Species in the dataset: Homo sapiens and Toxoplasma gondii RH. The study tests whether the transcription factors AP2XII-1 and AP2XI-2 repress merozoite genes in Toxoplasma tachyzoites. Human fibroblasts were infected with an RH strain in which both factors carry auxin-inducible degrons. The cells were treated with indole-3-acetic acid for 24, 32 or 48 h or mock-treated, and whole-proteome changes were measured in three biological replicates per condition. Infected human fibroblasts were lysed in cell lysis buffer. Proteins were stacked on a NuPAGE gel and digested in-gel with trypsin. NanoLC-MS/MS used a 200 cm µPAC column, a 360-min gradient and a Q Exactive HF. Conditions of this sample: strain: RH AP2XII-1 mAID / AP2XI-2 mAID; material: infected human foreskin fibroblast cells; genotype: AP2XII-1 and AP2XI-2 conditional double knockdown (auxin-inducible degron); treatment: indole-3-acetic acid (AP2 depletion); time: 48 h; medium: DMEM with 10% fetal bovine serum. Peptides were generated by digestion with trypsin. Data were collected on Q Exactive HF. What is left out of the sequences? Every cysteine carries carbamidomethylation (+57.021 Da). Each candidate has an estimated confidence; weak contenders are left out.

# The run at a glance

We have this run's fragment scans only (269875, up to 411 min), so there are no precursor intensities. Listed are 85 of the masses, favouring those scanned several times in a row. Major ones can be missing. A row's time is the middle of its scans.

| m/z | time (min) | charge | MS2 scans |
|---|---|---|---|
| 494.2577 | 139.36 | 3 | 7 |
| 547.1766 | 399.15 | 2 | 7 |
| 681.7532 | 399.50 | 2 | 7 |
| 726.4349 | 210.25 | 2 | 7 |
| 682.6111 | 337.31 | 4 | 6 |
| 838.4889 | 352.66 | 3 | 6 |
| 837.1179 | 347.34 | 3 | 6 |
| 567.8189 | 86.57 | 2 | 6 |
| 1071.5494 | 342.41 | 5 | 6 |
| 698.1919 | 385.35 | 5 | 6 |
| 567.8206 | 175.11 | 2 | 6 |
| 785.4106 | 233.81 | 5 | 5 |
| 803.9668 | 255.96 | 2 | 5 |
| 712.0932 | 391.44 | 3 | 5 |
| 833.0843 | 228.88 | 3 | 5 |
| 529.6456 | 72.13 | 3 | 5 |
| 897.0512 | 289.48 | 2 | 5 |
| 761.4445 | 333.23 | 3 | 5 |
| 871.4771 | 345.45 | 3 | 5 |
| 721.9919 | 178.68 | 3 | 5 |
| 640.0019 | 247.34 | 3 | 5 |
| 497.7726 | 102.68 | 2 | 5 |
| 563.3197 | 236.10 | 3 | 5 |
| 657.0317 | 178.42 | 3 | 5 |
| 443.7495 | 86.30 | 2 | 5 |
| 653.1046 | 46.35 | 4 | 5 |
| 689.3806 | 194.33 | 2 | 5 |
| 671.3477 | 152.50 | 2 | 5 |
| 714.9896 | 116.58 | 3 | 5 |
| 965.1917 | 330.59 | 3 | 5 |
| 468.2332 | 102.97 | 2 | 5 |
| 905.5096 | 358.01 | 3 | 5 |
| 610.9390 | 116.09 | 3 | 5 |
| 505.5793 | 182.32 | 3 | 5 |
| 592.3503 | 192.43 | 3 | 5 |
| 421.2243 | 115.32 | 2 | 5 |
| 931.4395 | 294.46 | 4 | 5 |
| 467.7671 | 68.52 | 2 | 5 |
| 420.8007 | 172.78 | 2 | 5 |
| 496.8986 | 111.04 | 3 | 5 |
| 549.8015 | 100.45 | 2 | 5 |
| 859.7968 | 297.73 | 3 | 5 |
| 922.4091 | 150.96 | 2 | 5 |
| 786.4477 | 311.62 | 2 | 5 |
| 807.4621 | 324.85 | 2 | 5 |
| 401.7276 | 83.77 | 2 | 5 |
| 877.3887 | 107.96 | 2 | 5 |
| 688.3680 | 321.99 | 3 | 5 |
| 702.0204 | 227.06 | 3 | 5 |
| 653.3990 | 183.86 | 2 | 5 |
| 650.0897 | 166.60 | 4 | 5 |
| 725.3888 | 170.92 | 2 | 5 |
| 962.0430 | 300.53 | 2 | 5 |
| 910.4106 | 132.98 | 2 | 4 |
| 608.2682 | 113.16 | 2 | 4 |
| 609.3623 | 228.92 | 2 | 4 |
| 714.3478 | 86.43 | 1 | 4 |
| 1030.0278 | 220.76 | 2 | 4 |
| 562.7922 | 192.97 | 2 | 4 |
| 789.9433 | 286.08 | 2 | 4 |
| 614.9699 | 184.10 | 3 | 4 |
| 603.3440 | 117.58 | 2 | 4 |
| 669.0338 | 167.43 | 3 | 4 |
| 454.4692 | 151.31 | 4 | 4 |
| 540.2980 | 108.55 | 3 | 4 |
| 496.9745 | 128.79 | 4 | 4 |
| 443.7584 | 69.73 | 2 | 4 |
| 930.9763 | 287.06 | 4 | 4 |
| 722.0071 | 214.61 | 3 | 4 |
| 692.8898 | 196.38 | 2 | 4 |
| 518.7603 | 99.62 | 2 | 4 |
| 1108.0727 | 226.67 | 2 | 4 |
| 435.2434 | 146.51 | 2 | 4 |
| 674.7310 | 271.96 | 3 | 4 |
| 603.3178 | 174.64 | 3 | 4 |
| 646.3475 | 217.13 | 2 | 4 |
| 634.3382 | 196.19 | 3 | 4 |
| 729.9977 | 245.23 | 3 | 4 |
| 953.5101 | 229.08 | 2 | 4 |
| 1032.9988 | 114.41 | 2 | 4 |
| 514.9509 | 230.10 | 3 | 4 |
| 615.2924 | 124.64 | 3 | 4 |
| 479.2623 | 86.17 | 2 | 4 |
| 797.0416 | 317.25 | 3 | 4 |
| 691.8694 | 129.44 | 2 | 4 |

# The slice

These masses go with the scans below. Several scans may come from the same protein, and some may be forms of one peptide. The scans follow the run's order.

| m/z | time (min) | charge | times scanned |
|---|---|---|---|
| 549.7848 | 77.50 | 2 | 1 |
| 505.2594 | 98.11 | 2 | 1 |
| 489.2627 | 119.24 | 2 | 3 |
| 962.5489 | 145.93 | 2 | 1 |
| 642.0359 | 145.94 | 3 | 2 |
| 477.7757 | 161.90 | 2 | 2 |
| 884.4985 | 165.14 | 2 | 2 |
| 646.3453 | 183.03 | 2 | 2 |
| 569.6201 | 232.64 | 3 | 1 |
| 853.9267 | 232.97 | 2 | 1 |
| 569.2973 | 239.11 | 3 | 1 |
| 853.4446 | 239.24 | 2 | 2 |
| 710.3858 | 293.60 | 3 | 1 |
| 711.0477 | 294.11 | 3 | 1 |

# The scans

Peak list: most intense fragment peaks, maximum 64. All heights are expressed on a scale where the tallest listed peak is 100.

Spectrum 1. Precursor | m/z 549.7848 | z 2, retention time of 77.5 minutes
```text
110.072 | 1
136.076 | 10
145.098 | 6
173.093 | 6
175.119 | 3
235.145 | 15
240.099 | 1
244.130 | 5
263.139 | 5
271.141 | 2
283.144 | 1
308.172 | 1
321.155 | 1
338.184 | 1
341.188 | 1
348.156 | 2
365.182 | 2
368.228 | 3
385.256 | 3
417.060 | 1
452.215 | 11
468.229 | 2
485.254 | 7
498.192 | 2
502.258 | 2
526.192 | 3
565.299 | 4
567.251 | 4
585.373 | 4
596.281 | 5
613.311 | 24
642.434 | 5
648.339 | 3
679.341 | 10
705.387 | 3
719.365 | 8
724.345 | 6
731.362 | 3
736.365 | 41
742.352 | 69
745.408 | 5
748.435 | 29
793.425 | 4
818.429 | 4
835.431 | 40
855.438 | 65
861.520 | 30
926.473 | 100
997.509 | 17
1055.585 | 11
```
Best match: TAALEQFYR 0.99
Ion assignments:
136.076,imm. Y
145.098,a2
173.093,b2
175.119,y1
244.130,b3
321.155,y2-NH3
338.184,y2
468.229,y3-NH3
485.254,y3
596.281,y4-NH3
613.311,y4
724.345,y5-H2O
742.352,y5
855.438,y6
926.473,y7
997.509,y8
Probable second peptide in the scan: YVDSEGHLYTVPIR [z=3] - b2 263.139, y3 385.256, y5 585.373, y6 748.435, y7 861.520

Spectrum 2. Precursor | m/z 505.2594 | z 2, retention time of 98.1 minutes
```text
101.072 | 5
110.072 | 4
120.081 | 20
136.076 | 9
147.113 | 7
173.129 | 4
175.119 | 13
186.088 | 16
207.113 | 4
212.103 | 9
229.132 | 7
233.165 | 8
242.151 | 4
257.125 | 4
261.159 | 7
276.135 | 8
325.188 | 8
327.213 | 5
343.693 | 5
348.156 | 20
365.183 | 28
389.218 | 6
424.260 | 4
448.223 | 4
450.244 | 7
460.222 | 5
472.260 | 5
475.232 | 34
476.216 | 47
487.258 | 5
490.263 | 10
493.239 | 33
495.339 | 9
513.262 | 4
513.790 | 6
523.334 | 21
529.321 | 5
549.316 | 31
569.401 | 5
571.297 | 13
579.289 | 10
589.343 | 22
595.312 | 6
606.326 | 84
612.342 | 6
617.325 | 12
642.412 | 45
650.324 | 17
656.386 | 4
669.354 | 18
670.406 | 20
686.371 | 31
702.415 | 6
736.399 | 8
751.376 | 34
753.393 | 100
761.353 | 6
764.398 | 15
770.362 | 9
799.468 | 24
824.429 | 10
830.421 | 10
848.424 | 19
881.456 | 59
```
Best match: GAGAFLQW(diox)K 0.90
Ion assignments:
101.072,a2
120.081,imm. F
147.113,y1
186.088,b3
229.132,a4
233.165,int FL-CO
242.151,int LQ
257.125,b4
261.159,int FL
276.135,int GAF
348.156,y2-NH3
365.183,y2
389.218,int FLQ
460.222,int LQW(diox)
475.232,y3-H2O
476.216,y3-NH3
493.239,y3
606.326,y4
753.393,y5
824.429,y6
881.456,y7

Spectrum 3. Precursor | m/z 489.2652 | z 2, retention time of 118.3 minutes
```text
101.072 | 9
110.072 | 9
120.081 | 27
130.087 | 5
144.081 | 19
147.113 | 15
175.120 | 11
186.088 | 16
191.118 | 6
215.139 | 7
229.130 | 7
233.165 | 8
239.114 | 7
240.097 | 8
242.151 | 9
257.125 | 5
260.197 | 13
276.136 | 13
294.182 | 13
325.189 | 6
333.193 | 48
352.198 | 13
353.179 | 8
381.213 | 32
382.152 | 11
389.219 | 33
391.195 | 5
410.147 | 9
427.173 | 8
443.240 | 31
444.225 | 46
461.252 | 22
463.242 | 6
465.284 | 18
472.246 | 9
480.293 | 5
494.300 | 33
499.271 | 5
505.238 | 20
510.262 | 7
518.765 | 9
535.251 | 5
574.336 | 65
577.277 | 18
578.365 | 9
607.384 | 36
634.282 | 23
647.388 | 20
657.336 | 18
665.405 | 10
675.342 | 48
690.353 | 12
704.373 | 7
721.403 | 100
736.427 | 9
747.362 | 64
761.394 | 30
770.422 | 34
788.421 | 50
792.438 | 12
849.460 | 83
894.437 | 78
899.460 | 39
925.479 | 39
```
Compared with scan 2, the neutral mass is about 31.99 Da lighter. Recurring here: that scan's b3, b4 and y1. Moved by the same mass: that scan's y2 to 333.193, y3 to 461.252, y4 to 574.336, y5 to 721.403, y6 to 792.438.
Best match: GAGAFLQWK 0.99
Ion assignments:
101.072,a2
120.081,imm. F
130.087,y1-NH3
147.113,y1
186.088,b3
229.130,a4
239.114,b4-H2O
257.125,b4
276.136,int GAF
333.193,y2
389.219,int FLQ
443.240,y3-H2O
444.225,y3-NH3
461.252,y3
499.271,b6-H2O
574.336,y4
704.373,y5-NH3
721.403,y5
792.438,y6
849.460,y7
Probable second peptide in the scan: AFALWSER [z=2] - y1 175.120, y3 391.195, y4 577.277, y5 690.353, y6 761.394

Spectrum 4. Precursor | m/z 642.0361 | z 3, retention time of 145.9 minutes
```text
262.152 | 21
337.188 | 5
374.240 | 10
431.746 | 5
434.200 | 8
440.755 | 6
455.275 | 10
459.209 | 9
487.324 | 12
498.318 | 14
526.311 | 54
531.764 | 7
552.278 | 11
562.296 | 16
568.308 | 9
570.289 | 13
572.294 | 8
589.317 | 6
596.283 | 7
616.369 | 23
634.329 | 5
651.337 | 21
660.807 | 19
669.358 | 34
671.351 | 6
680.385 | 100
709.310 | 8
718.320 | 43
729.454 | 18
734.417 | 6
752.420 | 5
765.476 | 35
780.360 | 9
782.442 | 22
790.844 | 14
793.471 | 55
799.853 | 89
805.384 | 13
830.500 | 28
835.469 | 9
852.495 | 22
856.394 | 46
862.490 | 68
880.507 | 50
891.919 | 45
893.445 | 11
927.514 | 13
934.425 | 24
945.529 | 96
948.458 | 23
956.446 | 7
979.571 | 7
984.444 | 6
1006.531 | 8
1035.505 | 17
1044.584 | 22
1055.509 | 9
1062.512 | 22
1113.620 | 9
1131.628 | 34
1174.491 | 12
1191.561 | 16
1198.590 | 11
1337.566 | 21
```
Best match: RIANAPGLSVDTLEIVQK 0.99
Ion assignments:
374.240,y3
431.746,b9-H2O++
440.755,b9++
455.275,b4
459.209,int DTLE
487.324,y4
498.318,a5
526.311,b5
589.317,b12-H2O++
616.369,y5
680.385,b7
729.454,y6
765.476,a8
793.471,b8
830.500,y7
862.490,b9-H2O
880.507,b9
927.514,y8-H2O
945.529,y8
979.571,b10
1113.620,y10-H2O
1131.628,y10

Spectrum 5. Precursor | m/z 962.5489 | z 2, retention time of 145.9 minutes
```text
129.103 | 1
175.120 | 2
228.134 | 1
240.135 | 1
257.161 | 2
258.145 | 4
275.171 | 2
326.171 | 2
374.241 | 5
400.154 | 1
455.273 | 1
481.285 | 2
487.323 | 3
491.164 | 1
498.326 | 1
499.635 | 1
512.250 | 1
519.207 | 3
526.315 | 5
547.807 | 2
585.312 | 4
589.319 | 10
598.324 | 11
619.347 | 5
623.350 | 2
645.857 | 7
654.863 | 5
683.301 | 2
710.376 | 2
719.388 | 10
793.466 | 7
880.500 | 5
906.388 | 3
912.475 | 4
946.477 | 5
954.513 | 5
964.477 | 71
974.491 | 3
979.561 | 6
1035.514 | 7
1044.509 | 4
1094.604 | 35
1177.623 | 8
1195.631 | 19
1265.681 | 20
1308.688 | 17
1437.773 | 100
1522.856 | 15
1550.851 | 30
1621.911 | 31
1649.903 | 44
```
Same neutral mass as scan 4, in a different charge state and at about the same time. Shared peaks include that scan's b4, b5, b8, b9, b10, y3 and y4.
Best match: RIANAPGLSVDTLEIVQK 0.99
Ion assignments:
129.103,y1-H2O
228.134,int VQ
257.161,y2-H2O
258.145,y2-NH3
275.171,y2
374.241,y3
455.273,b4
481.285,b10-H2O++
487.323,y4
526.315,b5
547.807,b11++
589.319,b12-H2O++
598.324,b12++
645.857,b13-H2O++
654.863,b13++
710.376,b14-H2O++
719.388,b14++
793.466,b8
880.500,b9
979.561,b10
1094.604,b11
1177.623,b12-H2O
1195.631,b12
1437.773,b14
1522.856,a15
1550.851,b15
1649.903,b16

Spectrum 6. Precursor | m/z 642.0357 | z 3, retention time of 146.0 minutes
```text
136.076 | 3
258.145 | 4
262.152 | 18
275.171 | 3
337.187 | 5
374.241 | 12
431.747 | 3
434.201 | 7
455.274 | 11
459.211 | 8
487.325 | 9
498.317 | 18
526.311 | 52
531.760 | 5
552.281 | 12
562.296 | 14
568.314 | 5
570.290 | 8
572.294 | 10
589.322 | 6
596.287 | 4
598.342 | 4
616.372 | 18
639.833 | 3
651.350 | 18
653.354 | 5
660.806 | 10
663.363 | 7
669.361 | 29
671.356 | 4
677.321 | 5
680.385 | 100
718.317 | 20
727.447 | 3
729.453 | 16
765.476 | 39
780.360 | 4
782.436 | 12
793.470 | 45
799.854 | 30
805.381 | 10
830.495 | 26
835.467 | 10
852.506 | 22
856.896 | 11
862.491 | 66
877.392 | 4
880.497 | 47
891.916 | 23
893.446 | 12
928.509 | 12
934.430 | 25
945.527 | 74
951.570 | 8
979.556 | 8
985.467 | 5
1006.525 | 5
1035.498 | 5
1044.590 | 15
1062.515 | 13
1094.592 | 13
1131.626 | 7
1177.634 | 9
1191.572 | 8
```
The same precursor as scan 4 and at about the same time. Shared peaks include scan 4's b9, y3, y4, y5, y6, y7, y8 and y10.
Best match: RIANAPGLSVDTLEIVQK 0.99
Ion assignments:
258.145,y2-NH3
275.171,y2
374.241,y3
431.747,b9-H2O++
455.274,b4
459.211,int DTLE
487.325,y4
498.317,a5
526.311,b5
589.322,b12-H2O++
616.372,y5
663.363,b7-NH3
680.385,b7
729.453,y6
765.476,a8
793.470,b8
830.495,y7
852.506,a9
862.491,b9-H2O
880.497,b9
928.509,y8-NH3
945.527,y8
1044.590,y9
1094.592,b11
1131.626,y10
1177.634,b12-H2O

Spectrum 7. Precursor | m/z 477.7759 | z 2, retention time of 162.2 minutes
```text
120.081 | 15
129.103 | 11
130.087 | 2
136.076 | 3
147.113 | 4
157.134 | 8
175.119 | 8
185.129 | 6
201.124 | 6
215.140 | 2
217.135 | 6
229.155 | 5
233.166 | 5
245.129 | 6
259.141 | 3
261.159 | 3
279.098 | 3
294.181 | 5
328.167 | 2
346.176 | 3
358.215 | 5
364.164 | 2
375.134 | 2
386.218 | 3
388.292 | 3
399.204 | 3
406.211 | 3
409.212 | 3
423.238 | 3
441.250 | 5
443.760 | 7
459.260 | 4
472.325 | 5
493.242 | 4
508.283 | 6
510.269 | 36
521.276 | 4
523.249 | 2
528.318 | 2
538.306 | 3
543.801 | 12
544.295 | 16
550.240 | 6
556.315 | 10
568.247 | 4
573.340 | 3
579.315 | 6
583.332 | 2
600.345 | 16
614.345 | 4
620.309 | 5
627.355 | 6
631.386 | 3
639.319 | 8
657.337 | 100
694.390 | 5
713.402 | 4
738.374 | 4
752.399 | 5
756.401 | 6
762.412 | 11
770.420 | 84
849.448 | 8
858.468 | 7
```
Best match: ALIFSFTR 0.99
Ion assignments:
120.081,imm. F
157.134,a2
175.119,y1
185.129,b2
233.166,int IF-CO
259.141,y2-NH3
261.159,int IF
406.211,y3-NH3
423.238,y3
493.242,y4-NH3
510.269,y4
657.337,y5
770.420,y6

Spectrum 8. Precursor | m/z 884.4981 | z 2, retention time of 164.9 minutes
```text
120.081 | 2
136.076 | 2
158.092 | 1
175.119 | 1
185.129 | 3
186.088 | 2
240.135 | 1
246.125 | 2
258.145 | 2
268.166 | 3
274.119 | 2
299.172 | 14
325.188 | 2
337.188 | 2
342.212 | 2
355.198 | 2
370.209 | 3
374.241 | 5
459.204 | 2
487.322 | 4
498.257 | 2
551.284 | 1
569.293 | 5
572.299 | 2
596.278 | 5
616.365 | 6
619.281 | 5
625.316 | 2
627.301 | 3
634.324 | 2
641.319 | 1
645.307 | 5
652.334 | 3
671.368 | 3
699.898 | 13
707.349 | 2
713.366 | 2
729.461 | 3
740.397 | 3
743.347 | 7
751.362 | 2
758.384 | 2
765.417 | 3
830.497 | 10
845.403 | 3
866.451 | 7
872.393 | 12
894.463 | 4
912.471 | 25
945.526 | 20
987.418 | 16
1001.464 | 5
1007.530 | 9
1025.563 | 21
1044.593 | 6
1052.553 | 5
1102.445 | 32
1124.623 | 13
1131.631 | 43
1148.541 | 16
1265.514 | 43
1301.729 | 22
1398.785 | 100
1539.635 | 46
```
Against scan 5, this peptide measures about 156.10 Da lighter. Recurring here: that scan's y3 and y4. Shifted by that mass: that scan's b4 to 299.172 (b3 here), b5 to 370.209 (b4 here).
Best match: IANAPGLSVDTLEIVQK 0.99
Ion assignments:
158.092,int AN-CO
185.129,b2
186.088,int AN
258.145,y2-NH3
268.166,int PGL
299.172,b3
342.212,a4
355.198,int PGLS
370.209,b4
374.241,y3
487.322,y4
569.293,int PGLSVD
616.365,y5
699.898,y13++
830.497,y7
945.526,y8
1044.593,y9
1131.631,y10
1301.729,y12
1398.785,y13

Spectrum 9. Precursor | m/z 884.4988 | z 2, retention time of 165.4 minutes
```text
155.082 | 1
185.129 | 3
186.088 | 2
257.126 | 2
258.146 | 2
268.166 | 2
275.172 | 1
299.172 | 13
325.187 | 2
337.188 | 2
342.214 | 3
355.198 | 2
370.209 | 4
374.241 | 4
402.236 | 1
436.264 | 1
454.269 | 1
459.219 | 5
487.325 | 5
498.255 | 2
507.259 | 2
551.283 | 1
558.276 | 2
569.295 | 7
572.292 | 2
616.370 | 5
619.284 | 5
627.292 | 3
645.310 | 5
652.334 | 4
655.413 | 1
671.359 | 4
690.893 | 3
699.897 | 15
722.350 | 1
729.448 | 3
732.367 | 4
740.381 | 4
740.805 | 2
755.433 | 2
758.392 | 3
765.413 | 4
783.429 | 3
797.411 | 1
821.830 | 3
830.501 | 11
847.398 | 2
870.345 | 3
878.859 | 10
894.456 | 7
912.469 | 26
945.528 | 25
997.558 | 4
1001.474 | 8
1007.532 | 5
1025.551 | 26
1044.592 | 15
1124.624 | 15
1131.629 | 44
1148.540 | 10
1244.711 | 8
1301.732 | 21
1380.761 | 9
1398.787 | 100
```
Same precursor as scan 8. The peaks in common include scan 8's y5, y7, y8, y9, y10, y12, y13 and y13++.
Best match: IANAPGLSVDTLEIVQK 0.99
Ion assignments:
155.082,int PG
185.129,b2
186.088,int AN
257.126,int ANA
258.146,y2-NH3
268.166,int PGL
275.172,y2
299.172,b3
342.214,a4
355.198,int PGLS
370.209,b4
374.241,y3
454.269,int PGLSV
487.325,y4
507.259,b6-NH3
569.295,int PGLSVD
616.370,y5
690.893,y13-H2O++
699.897,y13++
729.448,y6
783.429,y15-H2O++
830.501,y7
945.528,y8
1044.592,y9
1131.629,y10
1244.711,y11
1301.732,y12
1398.787,y13

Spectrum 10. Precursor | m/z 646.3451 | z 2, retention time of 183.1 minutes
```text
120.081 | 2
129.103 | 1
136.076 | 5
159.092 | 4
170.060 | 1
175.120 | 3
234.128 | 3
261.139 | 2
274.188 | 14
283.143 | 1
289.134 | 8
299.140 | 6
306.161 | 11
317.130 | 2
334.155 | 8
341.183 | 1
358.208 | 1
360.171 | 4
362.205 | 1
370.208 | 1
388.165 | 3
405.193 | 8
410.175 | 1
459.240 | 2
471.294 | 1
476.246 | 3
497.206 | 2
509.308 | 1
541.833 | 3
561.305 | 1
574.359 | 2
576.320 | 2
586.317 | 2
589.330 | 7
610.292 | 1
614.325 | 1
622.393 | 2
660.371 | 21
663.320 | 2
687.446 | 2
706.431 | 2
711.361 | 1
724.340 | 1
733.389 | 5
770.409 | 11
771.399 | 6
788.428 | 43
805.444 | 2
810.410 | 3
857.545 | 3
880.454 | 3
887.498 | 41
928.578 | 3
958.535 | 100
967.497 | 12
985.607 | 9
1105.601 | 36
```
Best match: WFAVQALSDVR 0.99
Ion assignments:
120.081,imm. F
159.092,imm. W
175.120,y1
274.188,y2
306.161,a2
334.155,b2
370.208,int AVQA
405.193,b3
476.246,y4
589.330,y5
660.371,y6
770.409,y7-H2O
771.399,y7-NH3
788.428,y7
887.498,y8
958.535,y9
1105.601,y10
Probable second peptide in the scan: YYSFFDLNPK [z=2] - y3 358.208, y4 471.294, y5 586.317, y6 733.389, y7 880.454, y8 967.497

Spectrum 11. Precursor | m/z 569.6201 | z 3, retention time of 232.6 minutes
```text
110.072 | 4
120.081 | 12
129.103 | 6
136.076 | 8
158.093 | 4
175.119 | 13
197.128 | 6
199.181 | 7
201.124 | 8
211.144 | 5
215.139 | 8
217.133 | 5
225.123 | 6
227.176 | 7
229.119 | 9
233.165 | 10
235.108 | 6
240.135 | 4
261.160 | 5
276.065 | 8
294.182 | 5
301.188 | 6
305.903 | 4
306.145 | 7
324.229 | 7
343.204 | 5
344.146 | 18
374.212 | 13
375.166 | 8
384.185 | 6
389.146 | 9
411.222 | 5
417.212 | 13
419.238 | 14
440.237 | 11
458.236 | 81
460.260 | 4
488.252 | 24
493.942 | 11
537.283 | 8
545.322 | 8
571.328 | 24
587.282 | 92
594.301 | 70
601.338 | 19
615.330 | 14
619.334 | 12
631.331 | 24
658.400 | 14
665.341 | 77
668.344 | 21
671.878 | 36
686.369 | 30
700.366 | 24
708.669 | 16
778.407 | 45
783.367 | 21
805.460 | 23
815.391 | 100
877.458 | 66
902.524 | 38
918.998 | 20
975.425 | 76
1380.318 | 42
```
Best match: YAALSILCDIEGPER 0.99
Ion assignments:
136.076,imm. Y
158.093,y1-NH3
175.119,y1
235.108,b2
306.145,b3
384.185,y3-NH3
458.236,y4
488.252,b5-H2O
587.282,y5
601.338,b6-H2O
700.366,y6
815.391,y7
975.425,y8

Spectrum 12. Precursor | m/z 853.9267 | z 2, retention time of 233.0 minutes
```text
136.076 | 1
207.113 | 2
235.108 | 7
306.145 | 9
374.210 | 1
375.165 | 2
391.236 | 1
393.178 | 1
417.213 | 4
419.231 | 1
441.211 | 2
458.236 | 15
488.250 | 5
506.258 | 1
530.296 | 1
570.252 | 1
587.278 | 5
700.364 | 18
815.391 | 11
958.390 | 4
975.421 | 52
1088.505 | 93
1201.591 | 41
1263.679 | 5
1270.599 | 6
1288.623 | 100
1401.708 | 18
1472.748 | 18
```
The same neutral mass as scan 11, at another charge and at about the same time. The peaks in common include scan 11's b2, b3, y4, y5, y6, y7 and y8.
Best match: YAALSILCDIEGPER 0.99
Ion assignments:
136.076,imm. Y
207.113,a2
235.108,b2
306.145,b3
391.236,a4
419.231,b4
441.211,y4-NH3
458.236,y4
488.250,b5-H2O
506.258,b5
570.252,y5-NH3
587.278,y5
700.364,y6
815.391,y7
958.390,y8-NH3
975.421,y8
1088.505,y9
1201.591,y10
1288.623,y11
1401.708,y12
1472.748,y13

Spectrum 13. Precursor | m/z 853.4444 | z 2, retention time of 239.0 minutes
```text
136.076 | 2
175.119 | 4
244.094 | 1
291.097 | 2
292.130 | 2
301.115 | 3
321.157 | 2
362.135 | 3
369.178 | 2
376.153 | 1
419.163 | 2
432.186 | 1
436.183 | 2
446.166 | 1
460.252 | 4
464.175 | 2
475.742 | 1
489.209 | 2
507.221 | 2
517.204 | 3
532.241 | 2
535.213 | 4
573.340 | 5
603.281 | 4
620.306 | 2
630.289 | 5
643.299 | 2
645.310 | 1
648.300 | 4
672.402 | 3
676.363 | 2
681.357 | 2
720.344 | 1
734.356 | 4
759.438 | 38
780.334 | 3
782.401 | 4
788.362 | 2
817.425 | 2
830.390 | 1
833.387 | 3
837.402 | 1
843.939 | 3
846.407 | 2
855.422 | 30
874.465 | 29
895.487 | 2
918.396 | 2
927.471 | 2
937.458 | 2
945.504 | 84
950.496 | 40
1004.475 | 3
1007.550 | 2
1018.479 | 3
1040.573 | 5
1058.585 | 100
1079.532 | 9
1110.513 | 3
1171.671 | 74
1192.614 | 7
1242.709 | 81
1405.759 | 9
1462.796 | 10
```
Best match: DGAGYALLADSVLAVDR 0.99
Ion assignments:
136.076,imm. Y
175.119,y1
244.094,b3
292.130,int AGY
301.115,b4
436.183,a5
446.166,b5-H2O
460.252,y4
464.175,b5
507.221,a6
517.204,b6-H2O
535.213,b6
573.340,y5
620.306,a7
630.289,b7-H2O
648.300,b7
672.402,y6
759.438,y7
874.465,y8
945.504,y9
1040.573,y10-H2O
1058.585,y10
1171.671,y11
1242.709,y12
1462.796,y14

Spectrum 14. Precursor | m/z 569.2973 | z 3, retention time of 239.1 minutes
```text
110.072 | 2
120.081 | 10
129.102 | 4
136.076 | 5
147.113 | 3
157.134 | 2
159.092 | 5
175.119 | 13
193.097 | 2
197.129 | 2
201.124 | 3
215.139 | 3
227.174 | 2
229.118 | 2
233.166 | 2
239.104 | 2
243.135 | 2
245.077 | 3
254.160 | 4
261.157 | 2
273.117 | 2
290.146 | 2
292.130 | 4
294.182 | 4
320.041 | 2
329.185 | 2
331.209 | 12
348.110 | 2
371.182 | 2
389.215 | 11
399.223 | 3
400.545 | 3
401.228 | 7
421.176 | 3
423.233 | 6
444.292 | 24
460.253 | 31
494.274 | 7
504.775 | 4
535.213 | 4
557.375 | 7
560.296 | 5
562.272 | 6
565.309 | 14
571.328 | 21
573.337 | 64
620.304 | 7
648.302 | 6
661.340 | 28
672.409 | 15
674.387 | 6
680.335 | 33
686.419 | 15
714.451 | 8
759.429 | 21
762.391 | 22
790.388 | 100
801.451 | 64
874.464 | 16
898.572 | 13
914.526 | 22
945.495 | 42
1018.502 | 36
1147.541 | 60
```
The same neutral mass as scan 13, in a different charge state and at about the same time. The peaks in common include scan 13's b7, y1, y4, y5, y6, y7, y8 and y9.
Best match: DGAGYALLADSVLAVDR 0.99
Ion assignments:
136.076,imm. Y
175.119,y1
273.117,y2-NH3
290.146,y2
292.130,int AGY
389.215,y3
399.223,int LAVD
460.253,y4
535.213,b6
573.337,y5
620.304,a7
648.302,b7
672.409,y6
759.429,y7
874.464,y8
945.495,y9

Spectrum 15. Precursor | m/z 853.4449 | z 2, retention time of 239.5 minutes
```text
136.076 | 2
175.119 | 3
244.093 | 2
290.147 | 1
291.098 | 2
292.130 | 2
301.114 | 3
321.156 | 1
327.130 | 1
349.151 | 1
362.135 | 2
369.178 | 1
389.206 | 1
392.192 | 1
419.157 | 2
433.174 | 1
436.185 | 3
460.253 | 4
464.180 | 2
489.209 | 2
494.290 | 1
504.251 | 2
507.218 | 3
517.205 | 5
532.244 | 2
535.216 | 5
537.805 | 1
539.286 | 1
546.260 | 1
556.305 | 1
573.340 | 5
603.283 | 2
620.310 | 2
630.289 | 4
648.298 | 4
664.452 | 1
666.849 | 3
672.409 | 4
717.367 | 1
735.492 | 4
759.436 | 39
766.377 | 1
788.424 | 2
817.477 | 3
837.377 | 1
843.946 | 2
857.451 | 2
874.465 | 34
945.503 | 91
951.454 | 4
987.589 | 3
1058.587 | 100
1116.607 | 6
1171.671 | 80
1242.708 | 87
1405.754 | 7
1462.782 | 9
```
Same precursor as scan 13. Shared peaks include scan 13's y6, y7, y8, y9, y10, y11, y12 and y14.
Best match: DGAGYALLADSVLAVDR 0.99
Ion assignments:
136.076,imm. Y
175.119,y1
244.093,b3
290.147,y2
292.130,int AGY
301.114,b4
349.151,int GAGY
436.185,a5
460.253,y4
464.180,b5
507.218,a6
517.205,b6-H2O
535.216,b6
556.305,y5-NH3
573.340,y5
620.310,a7
630.289,b7-H2O
648.298,b7
672.409,y6
759.436,y7
874.465,y8
945.503,y9
1058.587,y10
1171.671,y11
1242.708,y12
1462.782,y14

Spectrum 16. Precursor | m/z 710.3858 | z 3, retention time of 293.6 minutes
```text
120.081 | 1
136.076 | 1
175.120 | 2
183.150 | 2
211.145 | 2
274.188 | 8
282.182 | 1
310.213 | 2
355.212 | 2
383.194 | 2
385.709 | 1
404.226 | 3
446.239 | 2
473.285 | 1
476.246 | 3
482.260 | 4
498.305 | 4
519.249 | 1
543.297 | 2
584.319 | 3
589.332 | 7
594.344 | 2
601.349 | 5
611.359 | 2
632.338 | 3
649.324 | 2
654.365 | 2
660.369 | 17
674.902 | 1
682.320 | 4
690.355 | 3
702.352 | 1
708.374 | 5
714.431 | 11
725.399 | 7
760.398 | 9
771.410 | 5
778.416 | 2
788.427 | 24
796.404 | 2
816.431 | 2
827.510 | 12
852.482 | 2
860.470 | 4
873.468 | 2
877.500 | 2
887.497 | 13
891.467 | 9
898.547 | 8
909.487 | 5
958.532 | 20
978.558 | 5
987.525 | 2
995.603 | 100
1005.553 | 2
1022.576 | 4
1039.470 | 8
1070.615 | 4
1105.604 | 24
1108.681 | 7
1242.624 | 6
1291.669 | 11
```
Against scan 10, the neutral mass is about 837.46 Da heavier. Shared peaks include scan 10's y2, y4, y5, y6, y7, y8, y9 and y10.
Best match: GDPLVLDKWFAVQALSDVR 0.99
Ion assignments:
120.081,imm. F
175.120,y1
274.188,y2
310.213,int PLV
383.194,b4
385.709,y7-H2O++
446.239,int FAVQ
476.246,y4
482.260,b5
543.297,int LDKW
589.332,y5
660.369,y6
788.427,y7
887.497,y8
958.532,y9
1105.604,y10
Probable second peptide in the scan: QIIQQNPSLLPALLQQIGR [z=3] - y4 473.285, y6 714.431, b6 725.399, y7 827.510, y8 898.547, b8 909.487, y9 995.603, y10 1108.681

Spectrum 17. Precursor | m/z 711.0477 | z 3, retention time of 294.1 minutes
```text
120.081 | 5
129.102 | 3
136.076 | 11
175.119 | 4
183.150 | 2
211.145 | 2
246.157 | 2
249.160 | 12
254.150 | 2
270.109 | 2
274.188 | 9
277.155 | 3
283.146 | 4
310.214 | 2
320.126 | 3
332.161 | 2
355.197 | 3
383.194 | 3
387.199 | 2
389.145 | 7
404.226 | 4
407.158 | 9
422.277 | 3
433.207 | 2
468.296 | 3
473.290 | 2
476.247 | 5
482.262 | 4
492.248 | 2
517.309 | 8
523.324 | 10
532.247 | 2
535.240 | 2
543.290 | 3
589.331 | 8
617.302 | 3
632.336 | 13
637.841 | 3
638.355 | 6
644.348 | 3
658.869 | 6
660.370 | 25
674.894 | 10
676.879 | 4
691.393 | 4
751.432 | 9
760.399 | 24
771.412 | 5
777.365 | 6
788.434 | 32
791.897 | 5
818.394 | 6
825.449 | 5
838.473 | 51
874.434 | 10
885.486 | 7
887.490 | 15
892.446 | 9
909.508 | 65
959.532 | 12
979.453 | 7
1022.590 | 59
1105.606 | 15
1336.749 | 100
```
Best match: GDPLVLDKWFAVQALSDVR via the M+2 peak 0.90
Ion assignments:
120.081,imm. F
175.119,y1
270.109,b3
274.188,y2
310.214,int PLV
355.197,a4
383.194,b4
476.247,y4
482.262,b5
543.290,int LDKW
589.331,y5
660.370,y6
788.434,y7
838.473,b8
887.490,y8
1105.606,y10

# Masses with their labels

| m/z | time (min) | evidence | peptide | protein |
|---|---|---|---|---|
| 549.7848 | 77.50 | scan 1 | TAALEQFYR | Putative aminopeptidase N (A0A7J6K0L4) |
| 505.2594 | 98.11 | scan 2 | GAGAFLQW(diox)K | Putative aminopeptidase N (A0A7J6K0L4) |
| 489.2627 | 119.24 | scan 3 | GAGAFLQWK | Putative aminopeptidase N (A0A7J6K0L4) |
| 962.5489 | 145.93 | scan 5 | RIANAPGLSVDTLEIVQK | Putative aminopeptidase N (A0A7J6K0L4) |
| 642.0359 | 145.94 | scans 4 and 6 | RIANAPGLSVDTLEIVQK | Putative aminopeptidase N (A0A7J6K0L4) |
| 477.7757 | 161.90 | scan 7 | ALIFSFTR | Putative aminopeptidase N (A0A7J6K0L4) |
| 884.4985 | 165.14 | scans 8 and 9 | IANAPGLSVDTLEIVQK | Putative aminopeptidase N (A0A7J6K0L4) |
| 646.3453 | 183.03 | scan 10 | WFAVQALSDVR | Putative aminopeptidase N (A0A7J6K0L4) |
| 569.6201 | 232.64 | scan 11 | YAALSILCDIEGPER | Putative aminopeptidase N (A0A7J6K0L4) |
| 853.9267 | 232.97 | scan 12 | YAALSILCDIEGPER | Putative aminopeptidase N (A0A7J6K0L4) |
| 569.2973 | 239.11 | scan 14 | DGAGYALLADSVLAVDR | Putative aminopeptidase N (A0A7J6K0L4) |
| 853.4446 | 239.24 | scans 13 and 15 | DGAGYALLADSVLAVDR | Putative aminopeptidase N (A0A7J6K0L4) |
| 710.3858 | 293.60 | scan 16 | GDPLVLDKWFAVQALSDVR | Putative aminopeptidase N (A0A7J6K0L4) |
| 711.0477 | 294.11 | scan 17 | GDPLVLDKWFAVQALSDVR via the M+2 peak | Putative aminopeptidase N (A0A7J6K0L4) |

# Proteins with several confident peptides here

- Scans 1, 2, 3, 4, 5, 6, 7, 8, 9, 10, 11, 12, 13, 14, 15, 16 and 17: 9 peptides of Putative aminopeptidase N (TGRH88_044150, A0A7J6K0L4, Toxoplasma gondii). These scans cover residues 1257-1280, 1284-1302, 1327-1334, 1342-1358, 1367-1375 and 1391-1408 of its 1419 residues.